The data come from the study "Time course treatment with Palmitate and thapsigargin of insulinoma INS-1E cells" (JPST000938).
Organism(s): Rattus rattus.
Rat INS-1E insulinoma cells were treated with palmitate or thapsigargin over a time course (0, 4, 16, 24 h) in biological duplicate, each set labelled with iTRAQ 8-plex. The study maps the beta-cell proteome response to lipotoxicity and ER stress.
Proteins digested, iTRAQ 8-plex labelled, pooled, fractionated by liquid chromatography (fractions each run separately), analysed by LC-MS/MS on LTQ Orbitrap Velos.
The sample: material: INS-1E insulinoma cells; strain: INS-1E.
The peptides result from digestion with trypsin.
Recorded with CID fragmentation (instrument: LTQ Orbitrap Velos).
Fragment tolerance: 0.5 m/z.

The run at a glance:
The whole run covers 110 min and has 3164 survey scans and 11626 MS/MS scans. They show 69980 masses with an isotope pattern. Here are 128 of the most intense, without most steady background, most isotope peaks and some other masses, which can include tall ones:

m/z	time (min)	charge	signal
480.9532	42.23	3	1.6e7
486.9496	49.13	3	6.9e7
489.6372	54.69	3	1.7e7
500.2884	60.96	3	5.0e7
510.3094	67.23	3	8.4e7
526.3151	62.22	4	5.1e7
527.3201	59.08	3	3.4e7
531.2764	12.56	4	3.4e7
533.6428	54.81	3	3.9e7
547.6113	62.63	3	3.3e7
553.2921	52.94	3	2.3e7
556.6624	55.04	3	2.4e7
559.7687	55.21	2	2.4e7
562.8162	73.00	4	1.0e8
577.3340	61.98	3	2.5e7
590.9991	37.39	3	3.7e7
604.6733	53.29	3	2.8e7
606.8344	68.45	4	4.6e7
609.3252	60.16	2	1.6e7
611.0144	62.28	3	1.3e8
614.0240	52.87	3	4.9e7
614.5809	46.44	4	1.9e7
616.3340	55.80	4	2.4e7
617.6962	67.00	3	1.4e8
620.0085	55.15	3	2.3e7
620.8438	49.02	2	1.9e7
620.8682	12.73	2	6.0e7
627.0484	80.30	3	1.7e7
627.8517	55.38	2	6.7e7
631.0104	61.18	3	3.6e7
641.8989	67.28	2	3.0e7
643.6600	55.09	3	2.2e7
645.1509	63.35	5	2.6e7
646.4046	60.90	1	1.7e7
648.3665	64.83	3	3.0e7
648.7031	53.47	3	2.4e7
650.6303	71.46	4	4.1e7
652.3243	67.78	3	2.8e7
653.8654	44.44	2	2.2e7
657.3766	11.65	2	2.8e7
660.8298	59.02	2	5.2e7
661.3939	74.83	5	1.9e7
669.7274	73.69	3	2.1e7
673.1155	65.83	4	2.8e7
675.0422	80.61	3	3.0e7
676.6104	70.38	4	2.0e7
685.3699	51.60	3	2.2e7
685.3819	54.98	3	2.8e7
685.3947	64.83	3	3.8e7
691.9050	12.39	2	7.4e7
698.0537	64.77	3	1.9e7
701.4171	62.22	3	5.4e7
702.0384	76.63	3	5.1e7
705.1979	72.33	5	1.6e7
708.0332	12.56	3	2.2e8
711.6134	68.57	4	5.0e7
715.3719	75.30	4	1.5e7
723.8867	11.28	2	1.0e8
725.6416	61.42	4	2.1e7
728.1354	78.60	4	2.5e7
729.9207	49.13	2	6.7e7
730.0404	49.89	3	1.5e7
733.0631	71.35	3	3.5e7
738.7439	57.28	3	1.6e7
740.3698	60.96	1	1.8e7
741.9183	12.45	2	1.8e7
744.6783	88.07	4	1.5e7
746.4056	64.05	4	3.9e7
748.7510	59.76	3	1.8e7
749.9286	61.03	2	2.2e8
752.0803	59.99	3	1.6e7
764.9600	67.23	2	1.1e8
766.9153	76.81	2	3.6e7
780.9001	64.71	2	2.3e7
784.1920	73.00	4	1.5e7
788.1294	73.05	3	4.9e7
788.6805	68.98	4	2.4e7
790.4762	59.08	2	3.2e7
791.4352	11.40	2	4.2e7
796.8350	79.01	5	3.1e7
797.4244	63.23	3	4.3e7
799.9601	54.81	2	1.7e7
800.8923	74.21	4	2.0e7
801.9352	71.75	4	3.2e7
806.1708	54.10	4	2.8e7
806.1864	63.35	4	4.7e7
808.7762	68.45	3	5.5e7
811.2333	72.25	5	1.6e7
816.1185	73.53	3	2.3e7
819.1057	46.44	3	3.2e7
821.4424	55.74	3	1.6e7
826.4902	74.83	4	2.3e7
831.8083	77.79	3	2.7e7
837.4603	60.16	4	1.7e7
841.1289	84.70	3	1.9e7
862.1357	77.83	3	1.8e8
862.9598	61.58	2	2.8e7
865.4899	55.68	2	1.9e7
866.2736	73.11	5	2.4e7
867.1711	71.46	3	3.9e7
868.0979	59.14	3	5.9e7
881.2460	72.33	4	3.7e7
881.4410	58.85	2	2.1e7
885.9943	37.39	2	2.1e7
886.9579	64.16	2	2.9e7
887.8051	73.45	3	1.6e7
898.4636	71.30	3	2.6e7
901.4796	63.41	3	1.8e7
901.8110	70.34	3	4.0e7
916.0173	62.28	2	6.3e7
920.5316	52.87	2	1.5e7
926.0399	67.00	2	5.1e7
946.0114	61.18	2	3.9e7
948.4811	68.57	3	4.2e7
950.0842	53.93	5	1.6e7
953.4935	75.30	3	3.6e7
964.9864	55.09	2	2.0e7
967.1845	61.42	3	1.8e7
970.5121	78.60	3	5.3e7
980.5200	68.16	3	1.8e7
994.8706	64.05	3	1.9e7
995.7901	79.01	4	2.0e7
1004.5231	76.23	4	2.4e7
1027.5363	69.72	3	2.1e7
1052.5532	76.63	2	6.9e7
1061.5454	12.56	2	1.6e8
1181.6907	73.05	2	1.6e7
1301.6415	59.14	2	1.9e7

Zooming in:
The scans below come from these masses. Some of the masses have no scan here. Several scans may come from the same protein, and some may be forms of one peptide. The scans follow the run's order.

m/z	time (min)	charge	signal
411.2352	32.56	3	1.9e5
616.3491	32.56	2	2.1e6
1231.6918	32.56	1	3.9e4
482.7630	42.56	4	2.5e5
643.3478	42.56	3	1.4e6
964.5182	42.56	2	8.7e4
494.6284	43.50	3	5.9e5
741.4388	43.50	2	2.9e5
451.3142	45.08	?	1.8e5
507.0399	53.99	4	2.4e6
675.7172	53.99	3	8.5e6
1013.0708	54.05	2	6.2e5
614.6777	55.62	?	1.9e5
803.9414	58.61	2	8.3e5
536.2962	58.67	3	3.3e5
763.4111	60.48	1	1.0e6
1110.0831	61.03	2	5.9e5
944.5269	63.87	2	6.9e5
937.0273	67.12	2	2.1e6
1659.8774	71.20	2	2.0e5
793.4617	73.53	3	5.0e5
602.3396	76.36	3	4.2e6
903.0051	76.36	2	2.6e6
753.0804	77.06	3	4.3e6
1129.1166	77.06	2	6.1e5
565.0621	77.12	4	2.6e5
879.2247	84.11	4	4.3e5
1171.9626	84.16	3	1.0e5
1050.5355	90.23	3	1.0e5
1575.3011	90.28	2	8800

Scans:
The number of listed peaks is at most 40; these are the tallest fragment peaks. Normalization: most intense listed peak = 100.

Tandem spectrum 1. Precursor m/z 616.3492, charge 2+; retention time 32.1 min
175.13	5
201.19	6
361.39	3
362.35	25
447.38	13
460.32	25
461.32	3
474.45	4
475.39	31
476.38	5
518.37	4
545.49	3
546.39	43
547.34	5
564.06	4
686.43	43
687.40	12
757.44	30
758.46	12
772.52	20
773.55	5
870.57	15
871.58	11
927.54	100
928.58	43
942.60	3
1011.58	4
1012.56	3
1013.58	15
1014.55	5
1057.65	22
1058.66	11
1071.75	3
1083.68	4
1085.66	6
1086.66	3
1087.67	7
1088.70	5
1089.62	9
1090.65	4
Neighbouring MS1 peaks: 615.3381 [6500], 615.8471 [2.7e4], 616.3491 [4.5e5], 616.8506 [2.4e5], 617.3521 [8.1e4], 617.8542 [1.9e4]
Peptide call: (+304.21)-GLAPEVADR (99%)
From: Histidine--tRNA ligase, cytoplasmic (Hars1, Q4QQV4, Rattus norvegicus)
Fragment matches: 175.13 y1; 361.39 y3; 362.35 b1; 447.38 a2; 460.32 y4; 461.32 y4 isotope; 475.39 b2; 476.38 b2 isotope; 518.37 a3; 546.39 b3; 547.34 b3 isotope; 686.43 y6; 687.40 y6 isotope; 757.44 y7; 758.46 y7 isotope; 772.52 b5; 773.55 b5 isotope; 870.57 y8; 942.60 b7; 1057.65 b8; 1058.66 b8 isotope

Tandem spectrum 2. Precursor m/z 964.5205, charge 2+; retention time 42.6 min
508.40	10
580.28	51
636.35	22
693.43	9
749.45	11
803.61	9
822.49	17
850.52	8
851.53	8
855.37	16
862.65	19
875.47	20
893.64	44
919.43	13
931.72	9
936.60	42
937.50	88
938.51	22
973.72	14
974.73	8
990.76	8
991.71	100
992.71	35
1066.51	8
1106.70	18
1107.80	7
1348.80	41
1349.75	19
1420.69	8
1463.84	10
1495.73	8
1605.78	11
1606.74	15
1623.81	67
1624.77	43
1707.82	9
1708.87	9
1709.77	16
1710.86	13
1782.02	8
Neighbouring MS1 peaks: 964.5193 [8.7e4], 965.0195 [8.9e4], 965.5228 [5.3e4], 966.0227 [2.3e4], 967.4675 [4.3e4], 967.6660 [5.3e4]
Peptide call: (+304.21)-C(+57.02)DLEDERVVGK(+304.21) (99%)
From: Ras-related protein Rap-1A (Rap1a, P62836, Rattus norvegicus) (or a close relative)
Fragment matches: 508.40 y2; 580.28 b2; 693.43 b3; 822.49 b4; 862.65 y5; 919.43 b5-H2O; 937.50 b5; 938.51 b5 isotope; 973.72 y6-H2O; 991.71 y6; 992.71 y6 isotope; 1066.51 b6; 1106.70 y7; 1107.80 y7 isotope; 1348.80 y9; 1349.75 y9 isotope; 1420.69 b9; 1463.84 y10

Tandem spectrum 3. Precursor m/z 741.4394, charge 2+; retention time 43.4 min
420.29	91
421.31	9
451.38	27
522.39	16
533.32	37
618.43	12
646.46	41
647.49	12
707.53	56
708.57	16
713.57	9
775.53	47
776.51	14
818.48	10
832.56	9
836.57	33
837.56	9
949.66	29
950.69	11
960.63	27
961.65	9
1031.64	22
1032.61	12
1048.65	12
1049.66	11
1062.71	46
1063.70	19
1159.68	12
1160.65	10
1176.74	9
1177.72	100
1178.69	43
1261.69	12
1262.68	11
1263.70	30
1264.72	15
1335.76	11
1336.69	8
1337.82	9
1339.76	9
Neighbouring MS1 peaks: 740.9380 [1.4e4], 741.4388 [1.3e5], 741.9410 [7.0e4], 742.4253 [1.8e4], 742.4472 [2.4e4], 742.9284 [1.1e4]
Peptide call: (+304.21)-DLLEGQAK(+304.21) (99%)
From: Mitochondrial import inner membrane translocase subunit TIM14 (Dnajc19, A0A8I6A7G6, Rattus norvegicus)
Fragment matches: 420.29 b1; 421.31 b1 isotope; 451.38 y1; 522.39 y2; 533.32 b2; 618.43 a3; 646.46 b3; 647.49 b3 isotope; 707.53 y4; 708.57 y4 isotope; 775.53 b4; 776.51 b4 isotope; 818.48 y5-H2O; 832.56 b5; 836.57 y5; 837.56 y5 isotope; 949.66 y6; 950.69 y6 isotope; 960.63 b6; 961.65 b6 isotope; 1031.64 b7; 1032.61 b7 isotope; 1062.71 y7; 1063.70 y7 isotope

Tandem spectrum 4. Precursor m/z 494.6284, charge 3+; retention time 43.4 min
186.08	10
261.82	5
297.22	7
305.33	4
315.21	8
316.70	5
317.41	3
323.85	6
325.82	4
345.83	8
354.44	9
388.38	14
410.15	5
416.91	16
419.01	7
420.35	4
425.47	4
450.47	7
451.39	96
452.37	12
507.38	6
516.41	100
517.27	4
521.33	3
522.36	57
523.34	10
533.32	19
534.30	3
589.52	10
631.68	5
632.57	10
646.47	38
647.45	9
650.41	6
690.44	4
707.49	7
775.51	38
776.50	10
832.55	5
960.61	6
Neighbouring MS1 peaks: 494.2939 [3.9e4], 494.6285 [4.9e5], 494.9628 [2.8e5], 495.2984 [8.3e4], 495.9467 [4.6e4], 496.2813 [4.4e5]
Same neutral mass as scan 3, in a different charge state and at about the same time. The peaks in common include that scan's b2, b3, b4, b5, b6, y1, y2 and y4.
Peptide call: (+304.21)-DLLEGQAK(+304.21) (99%)
From: Mitochondrial import inner membrane translocase subunit TIM14 (Dnajc19, A0A8I6A7G6, Rattus norvegicus)
Fragment matches: 261.82 y2++; 325.82 y3++; 354.44 y4++; 388.38 b4++; 416.91 b5++; 419.01 y5++; 420.35 b1; 451.39 y1; 452.37 y1 isotope; 507.38 b7-H2O++; 516.41 b7++; 522.36 y2; 523.34 y2 isotope; 533.32 b2; 534.30 b2 isotope; 646.47 b3; 647.45 b3 isotope; 650.41 y3; 690.44 y4-NH3; 707.49 y4; 775.51 b4; 776.50 b4 isotope; 832.55 b5; 960.61 b6

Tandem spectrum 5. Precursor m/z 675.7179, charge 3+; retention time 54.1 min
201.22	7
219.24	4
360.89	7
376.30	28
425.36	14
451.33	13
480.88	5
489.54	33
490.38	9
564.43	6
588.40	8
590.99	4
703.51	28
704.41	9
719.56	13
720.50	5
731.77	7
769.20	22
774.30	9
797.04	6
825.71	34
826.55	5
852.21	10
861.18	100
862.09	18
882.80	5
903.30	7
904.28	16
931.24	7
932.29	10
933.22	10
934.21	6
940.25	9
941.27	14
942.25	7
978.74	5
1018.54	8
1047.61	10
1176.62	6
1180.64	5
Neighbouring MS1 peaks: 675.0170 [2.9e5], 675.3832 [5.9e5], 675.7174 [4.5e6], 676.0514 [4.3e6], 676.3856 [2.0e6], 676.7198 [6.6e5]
Peptide call: (+304.21)-AIVDAASDEERLK(+304.21) (99%)
From: Histone PARylation factor 1 (Hpf1, A0A8I6AFC5, Rattus norvegicus)
Fragment matches: 360.89 y3++; 376.30 b1; 425.36 y4++; 451.33 y1; 489.54 b2 or y5++; 564.43 y2; 588.40 b3; 590.99 y7++; 703.51 b4 or y3-NH3; 719.56 y10++; 769.20 y11++; 825.71 y12++; 978.74 y5; 1047.61 b8; 1176.62 b9; 1180.64 y7

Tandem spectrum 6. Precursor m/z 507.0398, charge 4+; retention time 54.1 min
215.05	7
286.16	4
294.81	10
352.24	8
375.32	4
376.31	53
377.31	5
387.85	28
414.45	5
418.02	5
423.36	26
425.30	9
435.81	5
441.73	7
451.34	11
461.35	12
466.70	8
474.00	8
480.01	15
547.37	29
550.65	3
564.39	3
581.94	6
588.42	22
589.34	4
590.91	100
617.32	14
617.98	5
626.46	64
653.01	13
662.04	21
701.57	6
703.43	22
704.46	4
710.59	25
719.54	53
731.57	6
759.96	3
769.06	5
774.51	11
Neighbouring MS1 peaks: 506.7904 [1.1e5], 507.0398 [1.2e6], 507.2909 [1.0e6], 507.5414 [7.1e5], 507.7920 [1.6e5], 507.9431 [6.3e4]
Same neutral mass as scan 5, at another charge and at about the same time. Recurring here: scan 5's b1, b3, y1, y2, y4++, y7++, y10++ and y11++.
Peptide call: (+304.21)-AIVDAASDEERLK(+304.21) (99%)
From: Histone PARylation factor 1 (Hpf1, A0A8I6AFC5, Rattus norvegicus)
Fragment matches: 294.81 b3++; 376.31 b1; 377.31 b1 isotope; 414.45 b6-H2O++; 423.36 b6++; 425.30 y4++; 451.34 y1; 461.35 a2; 466.70 b7++; 480.01 y10+++; 547.37 y6++ or y2-NH3; 564.39 y2; 581.94 y7-H2O++; 588.42 b3; 589.34 b3 isotope; 590.91 y7++; 617.32 y8-H2O++; 626.46 y8++; 662.04 y9++; 703.43 b4; 704.46 b4 isotope; 710.59 y10-H2O++; 719.54 y10++; 731.57 b11++; 759.96 y11-H2O++; 769.06 y11++; 774.51 b5

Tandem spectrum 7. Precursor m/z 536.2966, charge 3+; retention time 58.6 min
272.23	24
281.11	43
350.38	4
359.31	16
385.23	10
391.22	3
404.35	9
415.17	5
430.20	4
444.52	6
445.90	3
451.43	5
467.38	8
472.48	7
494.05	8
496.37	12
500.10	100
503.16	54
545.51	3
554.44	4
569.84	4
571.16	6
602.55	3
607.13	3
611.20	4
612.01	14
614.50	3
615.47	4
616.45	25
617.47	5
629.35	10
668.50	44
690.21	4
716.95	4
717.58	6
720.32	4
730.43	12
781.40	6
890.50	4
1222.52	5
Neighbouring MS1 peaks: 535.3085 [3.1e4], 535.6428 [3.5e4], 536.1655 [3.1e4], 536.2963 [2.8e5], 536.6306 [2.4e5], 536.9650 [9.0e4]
Peptide call: (+304.21)-VVITC(+57.02)TEDLPR (99%)
From: Mediator of DNA damage checkpoint protein 1 (Mdc1, Q5U2M8, Rattus norvegicus)
Fragment matches: 272.23 y2; 359.31 b4++; 385.23 y3; 404.35 b1; 445.90 y7++; 496.37 y8++; 500.10 y4; 545.51 b7-H2O++; 554.44 b7++; 602.55 y10++; 612.01 b8++; 616.45 b3; 617.47 b3 isotope; 629.35 y5; 668.50 b9++; 716.95 b10++; 717.58 b4; 730.43 y6; 890.50 y7; 1222.52 b8

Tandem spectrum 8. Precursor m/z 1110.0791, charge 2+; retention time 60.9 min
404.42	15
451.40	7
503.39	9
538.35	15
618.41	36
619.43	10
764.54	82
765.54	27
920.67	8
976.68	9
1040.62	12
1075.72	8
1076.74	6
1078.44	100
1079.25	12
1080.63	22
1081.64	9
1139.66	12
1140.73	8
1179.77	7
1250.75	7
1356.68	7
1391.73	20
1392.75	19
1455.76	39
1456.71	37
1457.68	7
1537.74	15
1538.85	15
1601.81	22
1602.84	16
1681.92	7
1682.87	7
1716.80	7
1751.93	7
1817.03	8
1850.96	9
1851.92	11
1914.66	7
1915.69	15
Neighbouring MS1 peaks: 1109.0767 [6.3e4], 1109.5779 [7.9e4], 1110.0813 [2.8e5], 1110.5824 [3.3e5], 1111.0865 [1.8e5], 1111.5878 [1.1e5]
Peptide call: (+304.21)-VVDGM(+15.99)FAVC(+57.02)GVPESK(+304.21) (99%)
From: a variant or close relative of Histidine--tRNA ligase, cytoplasmic (Hars1, Q4QQV4, Rattus norvegicus)
Fragment matches: 404.42 b1; 451.40 y1; 503.39 b2; 538.35 y2; 618.41 b3; 619.43 b3 isotope; 764.54 y4; 765.54 y4 isotope; 920.67 y6; 1040.62 b7; 1080.63 y7; 1081.64 y7 isotope; 1139.66 b8; 1140.73 b8 isotope; 1179.77 y8; 1250.75 y9; 1356.68 b10; 1455.76 b11; 1456.71 b11 isotope; 1601.81 y12; 1602.84 y12 isotope; 1681.92 b13; 1682.87 b13 isotope; 1716.80 y13; 1751.93 b14-NH3

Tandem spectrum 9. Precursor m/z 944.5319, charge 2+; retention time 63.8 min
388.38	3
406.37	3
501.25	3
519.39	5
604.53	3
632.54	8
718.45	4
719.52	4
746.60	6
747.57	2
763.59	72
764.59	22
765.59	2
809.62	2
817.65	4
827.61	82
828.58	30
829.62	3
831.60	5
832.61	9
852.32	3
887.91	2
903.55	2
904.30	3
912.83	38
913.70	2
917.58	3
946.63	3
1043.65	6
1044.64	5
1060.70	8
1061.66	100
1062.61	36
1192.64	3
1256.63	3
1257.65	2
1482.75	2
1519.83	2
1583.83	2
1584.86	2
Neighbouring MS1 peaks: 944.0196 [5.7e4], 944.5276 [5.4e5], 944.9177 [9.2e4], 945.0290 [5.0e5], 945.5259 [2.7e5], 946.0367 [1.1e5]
Peptide call: (+304.21)-TLINAEDPPM(+15.99)IVVR (99%)
From: IQ motif containing GTPase activating protein 1 (Iqgap1, A0A8I6AJK7, Rattus norvegicus)
Fragment matches: 406.37 b1; 519.39 b2; 604.53 a3; 632.54 b3; 718.45 a4; 746.60 b4; 747.57 b4 isotope; 809.62 y7-H2O; 817.65 b5; 827.61 y7; 828.58 y7 isotope; 946.63 b6; 1043.65 b7-H2O; 1061.66 b7; 1062.61 b7 isotope; 1256.63 y11; 1257.65 y11 isotope

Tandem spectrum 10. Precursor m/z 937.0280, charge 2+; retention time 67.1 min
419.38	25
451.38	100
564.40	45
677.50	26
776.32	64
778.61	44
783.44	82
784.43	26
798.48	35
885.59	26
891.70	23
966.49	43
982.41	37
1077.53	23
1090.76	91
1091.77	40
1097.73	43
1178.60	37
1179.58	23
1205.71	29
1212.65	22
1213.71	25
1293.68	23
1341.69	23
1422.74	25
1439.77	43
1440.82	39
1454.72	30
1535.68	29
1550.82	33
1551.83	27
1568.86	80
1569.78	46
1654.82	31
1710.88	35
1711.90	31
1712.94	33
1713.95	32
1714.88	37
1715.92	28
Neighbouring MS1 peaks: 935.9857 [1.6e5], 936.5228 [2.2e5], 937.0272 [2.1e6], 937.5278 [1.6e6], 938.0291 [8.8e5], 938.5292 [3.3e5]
Peptide call: (+42.01)-MFLIYSVTTPARK(+304.21) (15%); alternatively (+304.21)-SRIDEWSLMK(+304.21) (15%)
The evidence is split between these peptides.
From: RCG43915 (rCG_43915, A6J7H4, Rattus norvegicus), if the peptide is right
Fragment matches for the leading candidate: 451.38 y1; 1422.74 b12; 1439.77 y10; 1440.82 y10 isotope

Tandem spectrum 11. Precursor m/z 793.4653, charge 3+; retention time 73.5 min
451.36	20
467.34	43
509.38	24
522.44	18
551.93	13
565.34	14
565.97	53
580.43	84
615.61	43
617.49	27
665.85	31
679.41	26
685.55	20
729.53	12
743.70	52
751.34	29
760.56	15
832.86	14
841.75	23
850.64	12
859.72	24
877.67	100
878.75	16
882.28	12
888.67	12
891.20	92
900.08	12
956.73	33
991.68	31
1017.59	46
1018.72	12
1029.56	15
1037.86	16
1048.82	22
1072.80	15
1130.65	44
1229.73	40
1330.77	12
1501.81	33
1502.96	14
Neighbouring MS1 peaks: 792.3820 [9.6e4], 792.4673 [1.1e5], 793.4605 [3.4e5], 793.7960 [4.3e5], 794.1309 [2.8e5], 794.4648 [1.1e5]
Peptide call: unidentified

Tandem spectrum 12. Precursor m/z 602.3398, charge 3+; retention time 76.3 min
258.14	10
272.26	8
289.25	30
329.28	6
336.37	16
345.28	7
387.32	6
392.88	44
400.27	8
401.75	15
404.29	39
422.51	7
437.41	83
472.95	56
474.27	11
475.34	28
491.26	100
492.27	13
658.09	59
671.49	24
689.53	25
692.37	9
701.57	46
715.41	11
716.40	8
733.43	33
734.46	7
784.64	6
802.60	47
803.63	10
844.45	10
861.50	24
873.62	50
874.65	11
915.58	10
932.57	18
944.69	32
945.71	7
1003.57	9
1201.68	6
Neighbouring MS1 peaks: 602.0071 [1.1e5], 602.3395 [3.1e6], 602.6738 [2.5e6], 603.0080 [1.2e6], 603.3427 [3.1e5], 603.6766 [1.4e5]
Peptide call: (+304.21)-GLITIAAQELSDNR (99%)
From: Copine-2 (Cpne2, F1M1L9, Rattus norvegicus)
Fragment matches: 272.26 y2-NH3; 289.25 y2; 345.28 b4++; 387.32 y3-NH3; 404.29 y3; 422.51 y7-H2O++; 437.41 b6++; 472.95 b7++; 474.27 y4-NH3; 475.34 b2; 491.26 y4; 492.27 y4 isotope; 658.09 b10++; 671.49 b4-H2O; 689.53 b4; 701.57 b11++; 715.41 y6-H2O; 733.43 y6; 734.46 y6 isotope; 784.64 b5-H2O; 802.60 b5; 803.63 b5 isotope; 844.45 y7-NH3; 861.50 y7; 873.62 b6; 874.65 b6 isotope; 932.57 y8; 944.69 b7; 945.71 b7 isotope; 1003.57 y9; 1201.68 b9

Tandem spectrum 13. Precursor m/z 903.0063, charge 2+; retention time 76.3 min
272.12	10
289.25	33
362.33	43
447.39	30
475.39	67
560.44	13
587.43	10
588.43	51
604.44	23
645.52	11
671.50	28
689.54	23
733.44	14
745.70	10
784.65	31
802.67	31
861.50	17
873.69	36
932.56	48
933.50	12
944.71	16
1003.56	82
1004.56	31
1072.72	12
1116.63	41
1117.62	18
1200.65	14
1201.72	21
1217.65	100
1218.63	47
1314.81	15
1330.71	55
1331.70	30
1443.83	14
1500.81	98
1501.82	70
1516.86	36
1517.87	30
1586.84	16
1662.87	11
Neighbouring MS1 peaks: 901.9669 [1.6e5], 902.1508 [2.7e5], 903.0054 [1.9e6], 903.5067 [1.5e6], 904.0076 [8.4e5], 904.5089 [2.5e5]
The same neutral mass as scan 12, in a different charge state and at about the same time. The peaks in common include that scan's b6, b7, b9, y2, y6, y7, y8 and y9.
Peptide call: (+304.21)-GLITIAAQELSDNR (99%)
From: Copine-2 (Cpne2, F1M1L9, Rattus norvegicus)
Fragment matches: 272.12 y2-NH3; 289.25 y2; 362.33 b1; 447.39 a2; 475.39 b2; 560.44 a3; 587.43 y5-NH3; 588.43 b3; 604.44 y5; 671.50 b4-H2O; 689.54 b4; 733.44 y6; 784.65 b5-H2O; 802.67 b5; 861.50 y7; 873.69 b6; 932.56 y8; 933.50 y8 isotope; 944.71 b7; 1003.56 y9; 1004.56 y9 isotope; 1072.72 b8; 1116.63 y10; 1117.62 y10 isotope; 1200.65 y11-NH3; 1201.72 b9; 1217.65 y11; 1218.63 y11 isotope; 1314.81 b10; 1330.71 y12; 1331.70 y12 isotope; 1443.83 y13; 1516.86 b12; 1517.87 b12 isotope

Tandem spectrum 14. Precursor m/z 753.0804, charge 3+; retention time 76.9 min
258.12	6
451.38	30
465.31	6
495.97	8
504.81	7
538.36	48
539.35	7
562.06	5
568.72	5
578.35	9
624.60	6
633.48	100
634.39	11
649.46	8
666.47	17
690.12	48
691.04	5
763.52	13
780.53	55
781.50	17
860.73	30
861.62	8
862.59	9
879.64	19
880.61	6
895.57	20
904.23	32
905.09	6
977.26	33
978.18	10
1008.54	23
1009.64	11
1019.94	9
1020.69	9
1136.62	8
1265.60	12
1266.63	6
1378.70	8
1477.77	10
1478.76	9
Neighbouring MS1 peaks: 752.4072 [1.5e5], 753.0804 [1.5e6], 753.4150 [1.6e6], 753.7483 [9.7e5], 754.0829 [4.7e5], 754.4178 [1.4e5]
Peptide call: (+304.21)-C(+57.02)ITDTLQELVNQSK(+304.21) (99%)
From: Nuclear pore complex protein Nup155 (Nup155, P37199, Rattus norvegicus)
Fragment matches: 451.38 y1; 465.31 b1; 504.81 b6++; 538.36 y2; 539.35 y2 isotope; 568.72 b7++; 578.35 b2; 624.60 b8-H2O++; 633.48 b8++; 649.46 y3-NH3; 666.47 y3; 690.12 b9++; 763.52 y4-NH3; 780.53 y4; 781.50 y4 isotope; 860.73 b12++; 862.59 y5-NH3; 879.64 y5; 880.61 y5 isotope; 895.57 b5; 904.23 b13++; 1008.54 b6; 1009.64 b6 isotope; 1136.62 b7; 1265.60 b8; 1266.63 b8 isotope; 1378.70 b9; 1477.77 b10; 1478.76 b10 isotope

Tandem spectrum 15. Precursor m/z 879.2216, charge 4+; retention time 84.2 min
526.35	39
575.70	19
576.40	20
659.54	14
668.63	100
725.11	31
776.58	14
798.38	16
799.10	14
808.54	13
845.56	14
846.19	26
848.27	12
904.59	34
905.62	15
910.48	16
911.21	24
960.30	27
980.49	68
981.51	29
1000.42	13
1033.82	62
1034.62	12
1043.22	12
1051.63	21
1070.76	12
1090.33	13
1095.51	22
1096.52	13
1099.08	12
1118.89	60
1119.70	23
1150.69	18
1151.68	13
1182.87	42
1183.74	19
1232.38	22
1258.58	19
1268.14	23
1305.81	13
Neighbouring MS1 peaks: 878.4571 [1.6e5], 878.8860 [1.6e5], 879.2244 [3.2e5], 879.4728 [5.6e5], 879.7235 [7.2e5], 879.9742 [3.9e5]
Peptide call: (+304.21)-SALTVQFVQGIFVEK(+304.21)YDPTIEDSYR (99%)
From: Ras-related protein Rap-1A (Rap1a, P62836, Rattus norvegicus) (or a close relative)
Fragment matches: 526.35 b7++; 576.40 b3; 668.63 b10++; 725.11 b11++; 776.58 b5; 798.38 b12++; 846.19 y11++; 848.27 b13++; 904.59 b6; 905.62 b6 isotope; 910.48 y12++; 960.30 y13++; 980.49 y8; 981.51 y8 isotope; 1033.82 y14++; 1051.63 b7; 1090.33 y15++; 1095.51 y9; 1096.52 y9 isotope; 1118.89 y16++; 1150.69 b8; 1151.68 b8 isotope; 1182.87 y17++; 1232.38 y18++; 1258.58 y10; 1268.14 b17++; 1305.81 y19++

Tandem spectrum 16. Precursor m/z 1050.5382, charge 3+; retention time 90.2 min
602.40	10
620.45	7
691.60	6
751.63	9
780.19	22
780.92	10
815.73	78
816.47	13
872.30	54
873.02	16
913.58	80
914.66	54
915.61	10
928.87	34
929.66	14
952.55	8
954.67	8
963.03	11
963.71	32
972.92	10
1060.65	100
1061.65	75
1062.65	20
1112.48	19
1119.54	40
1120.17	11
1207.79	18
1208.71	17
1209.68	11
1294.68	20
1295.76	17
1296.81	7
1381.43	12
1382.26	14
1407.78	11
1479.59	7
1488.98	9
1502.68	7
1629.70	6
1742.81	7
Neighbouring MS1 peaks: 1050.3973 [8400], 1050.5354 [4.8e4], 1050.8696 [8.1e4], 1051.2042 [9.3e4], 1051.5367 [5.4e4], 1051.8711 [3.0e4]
Peptide call: (+304.21)-TTIANM(+15.99)C(+57.02)PEYGAILSFFPVDNVTLR (99%)
From: Iron-responsive element-binding protein 2 (Ireb2, Q62751, Rattus norvegicus)
Fragment matches: 602.40 y5; 620.45 b3; 691.60 b4; 751.63 b10++; 780.19 b11++; 815.73 b12++; 816.47 y7; 872.30 b13++; 913.58 y8; 914.66 y8 isotope; 928.87 b14++; 952.55 b6; 963.03 b15-H2O++; 1060.65 y9; 1061.65 y9 isotope; 1112.48 b7; 1119.54 b17++; 1207.79 y10; 1208.71 y10 isotope; 1294.68 y11; 1295.76 y11 isotope; 1381.43 b22++; 1407.78 y12; 1629.70 b12; 1742.81 b13

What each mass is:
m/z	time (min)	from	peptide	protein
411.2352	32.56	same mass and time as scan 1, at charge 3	(+304.21)-GLAPEVADR	Hars1
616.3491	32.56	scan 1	(+304.21)-GLAPEVADR	Hars1
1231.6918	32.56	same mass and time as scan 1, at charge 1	(+304.21)-GLAPEVADR	Hars1
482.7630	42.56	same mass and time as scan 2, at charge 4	(+304.21)-C(+57.02)DLEDERVVGK(+304.21)	Rap1a (or a close relative)
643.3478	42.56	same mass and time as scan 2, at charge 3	(+304.21)-C(+57.02)DLEDERVVGK(+304.21)	Rap1a (or a close relative)
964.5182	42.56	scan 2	(+304.21)-C(+57.02)DLEDERVVGK(+304.21)	Rap1a (or a close relative)
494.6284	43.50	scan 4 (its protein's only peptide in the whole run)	(+304.21)-DLLEGQAK(+304.21)	Dnajc19 (rests on one peptide)
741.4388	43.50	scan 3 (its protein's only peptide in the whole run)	(+304.21)-DLLEGQAK(+304.21)	Dnajc19 (rests on one peptide)
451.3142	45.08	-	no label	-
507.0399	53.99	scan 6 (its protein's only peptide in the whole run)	(+304.21)-AIVDAASDEERLK(+304.21)	Hpf1 (rests on one peptide)
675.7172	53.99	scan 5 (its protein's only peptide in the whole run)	(+304.21)-AIVDAASDEERLK(+304.21)	Hpf1 (rests on one peptide)
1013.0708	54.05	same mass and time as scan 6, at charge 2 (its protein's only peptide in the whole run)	(+304.21)-AIVDAASDEERLK(+304.21)	Hpf1 (rests on one peptide)
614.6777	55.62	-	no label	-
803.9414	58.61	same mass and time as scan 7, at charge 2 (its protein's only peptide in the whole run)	(+304.21)-VVITC(+57.02)TEDLPR	Mdc1 (rests on one peptide)
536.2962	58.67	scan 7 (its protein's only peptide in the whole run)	(+304.21)-VVITC(+57.02)TEDLPR	Mdc1 (rests on one peptide)
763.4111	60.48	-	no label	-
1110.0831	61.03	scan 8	(+304.21)-VVDGM(+15.99)FAVC(+57.02)GVPESK(+304.21)	a variant or close relative of Hars1
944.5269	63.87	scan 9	(+304.21)-TLINAEDPPM(+15.99)IVVR	Iqgap1
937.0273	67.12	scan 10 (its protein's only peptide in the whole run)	(+42.01)-MFLIYSVTTPARK(+304.21) (only a guess)	RCG43915 (A6J7H4), if the peptide is right (rests on one peptide)
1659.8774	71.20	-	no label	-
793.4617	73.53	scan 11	no label	-
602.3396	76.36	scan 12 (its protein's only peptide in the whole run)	(+304.21)-GLITIAAQELSDNR	Cpne2 (rests on one peptide)
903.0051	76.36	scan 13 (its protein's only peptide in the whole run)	(+304.21)-GLITIAAQELSDNR	Cpne2 (rests on one peptide)
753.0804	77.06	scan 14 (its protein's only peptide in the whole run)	(+304.21)-C(+57.02)ITDTLQELVNQSK(+304.21)	Nup155 (rests on one peptide)
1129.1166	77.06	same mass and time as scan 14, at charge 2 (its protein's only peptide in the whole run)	(+304.21)-C(+57.02)ITDTLQELVNQSK(+304.21)	Nup155 (rests on one peptide)
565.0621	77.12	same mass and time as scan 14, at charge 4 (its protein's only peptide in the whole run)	(+304.21)-C(+57.02)ITDTLQELVNQSK(+304.21)	Nup155 (rests on one peptide)
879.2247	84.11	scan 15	(+304.21)-SALTVQFVQGIFVEK(+304.21)YDPTIEDSYR	Rap1a (or a close relative)
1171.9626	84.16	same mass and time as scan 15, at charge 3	(+304.21)-SALTVQFVQGIFVEK(+304.21)YDPTIEDSYR	Rap1a (or a close relative)
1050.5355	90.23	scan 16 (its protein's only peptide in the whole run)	(+304.21)-TTIANM(+15.99)C(+57.02)PEYGAILSFFPVDNVTLR	Ireb2 (rests on one peptide)
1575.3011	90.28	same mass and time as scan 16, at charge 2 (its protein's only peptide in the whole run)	(+304.21)-TTIANM(+15.99)C(+57.02)PEYGAILSFFPVDNVTLR	Ireb2 (rests on one peptide)

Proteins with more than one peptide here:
- Scans 1 and 8: 2 peptides of Histidine--tRNA ligase, cytoplasmic (Hars1, Q4QQV4, Rattus norvegicus) or of its close relatives.
- Scans 2 and 15: 2 peptides of Ras-related protein Rap-1A (Rap1a, P62836, Rattus norvegicus). These scans cover residues 17-41 and 118-128 of its 184 residues. Each could also come from a close relative.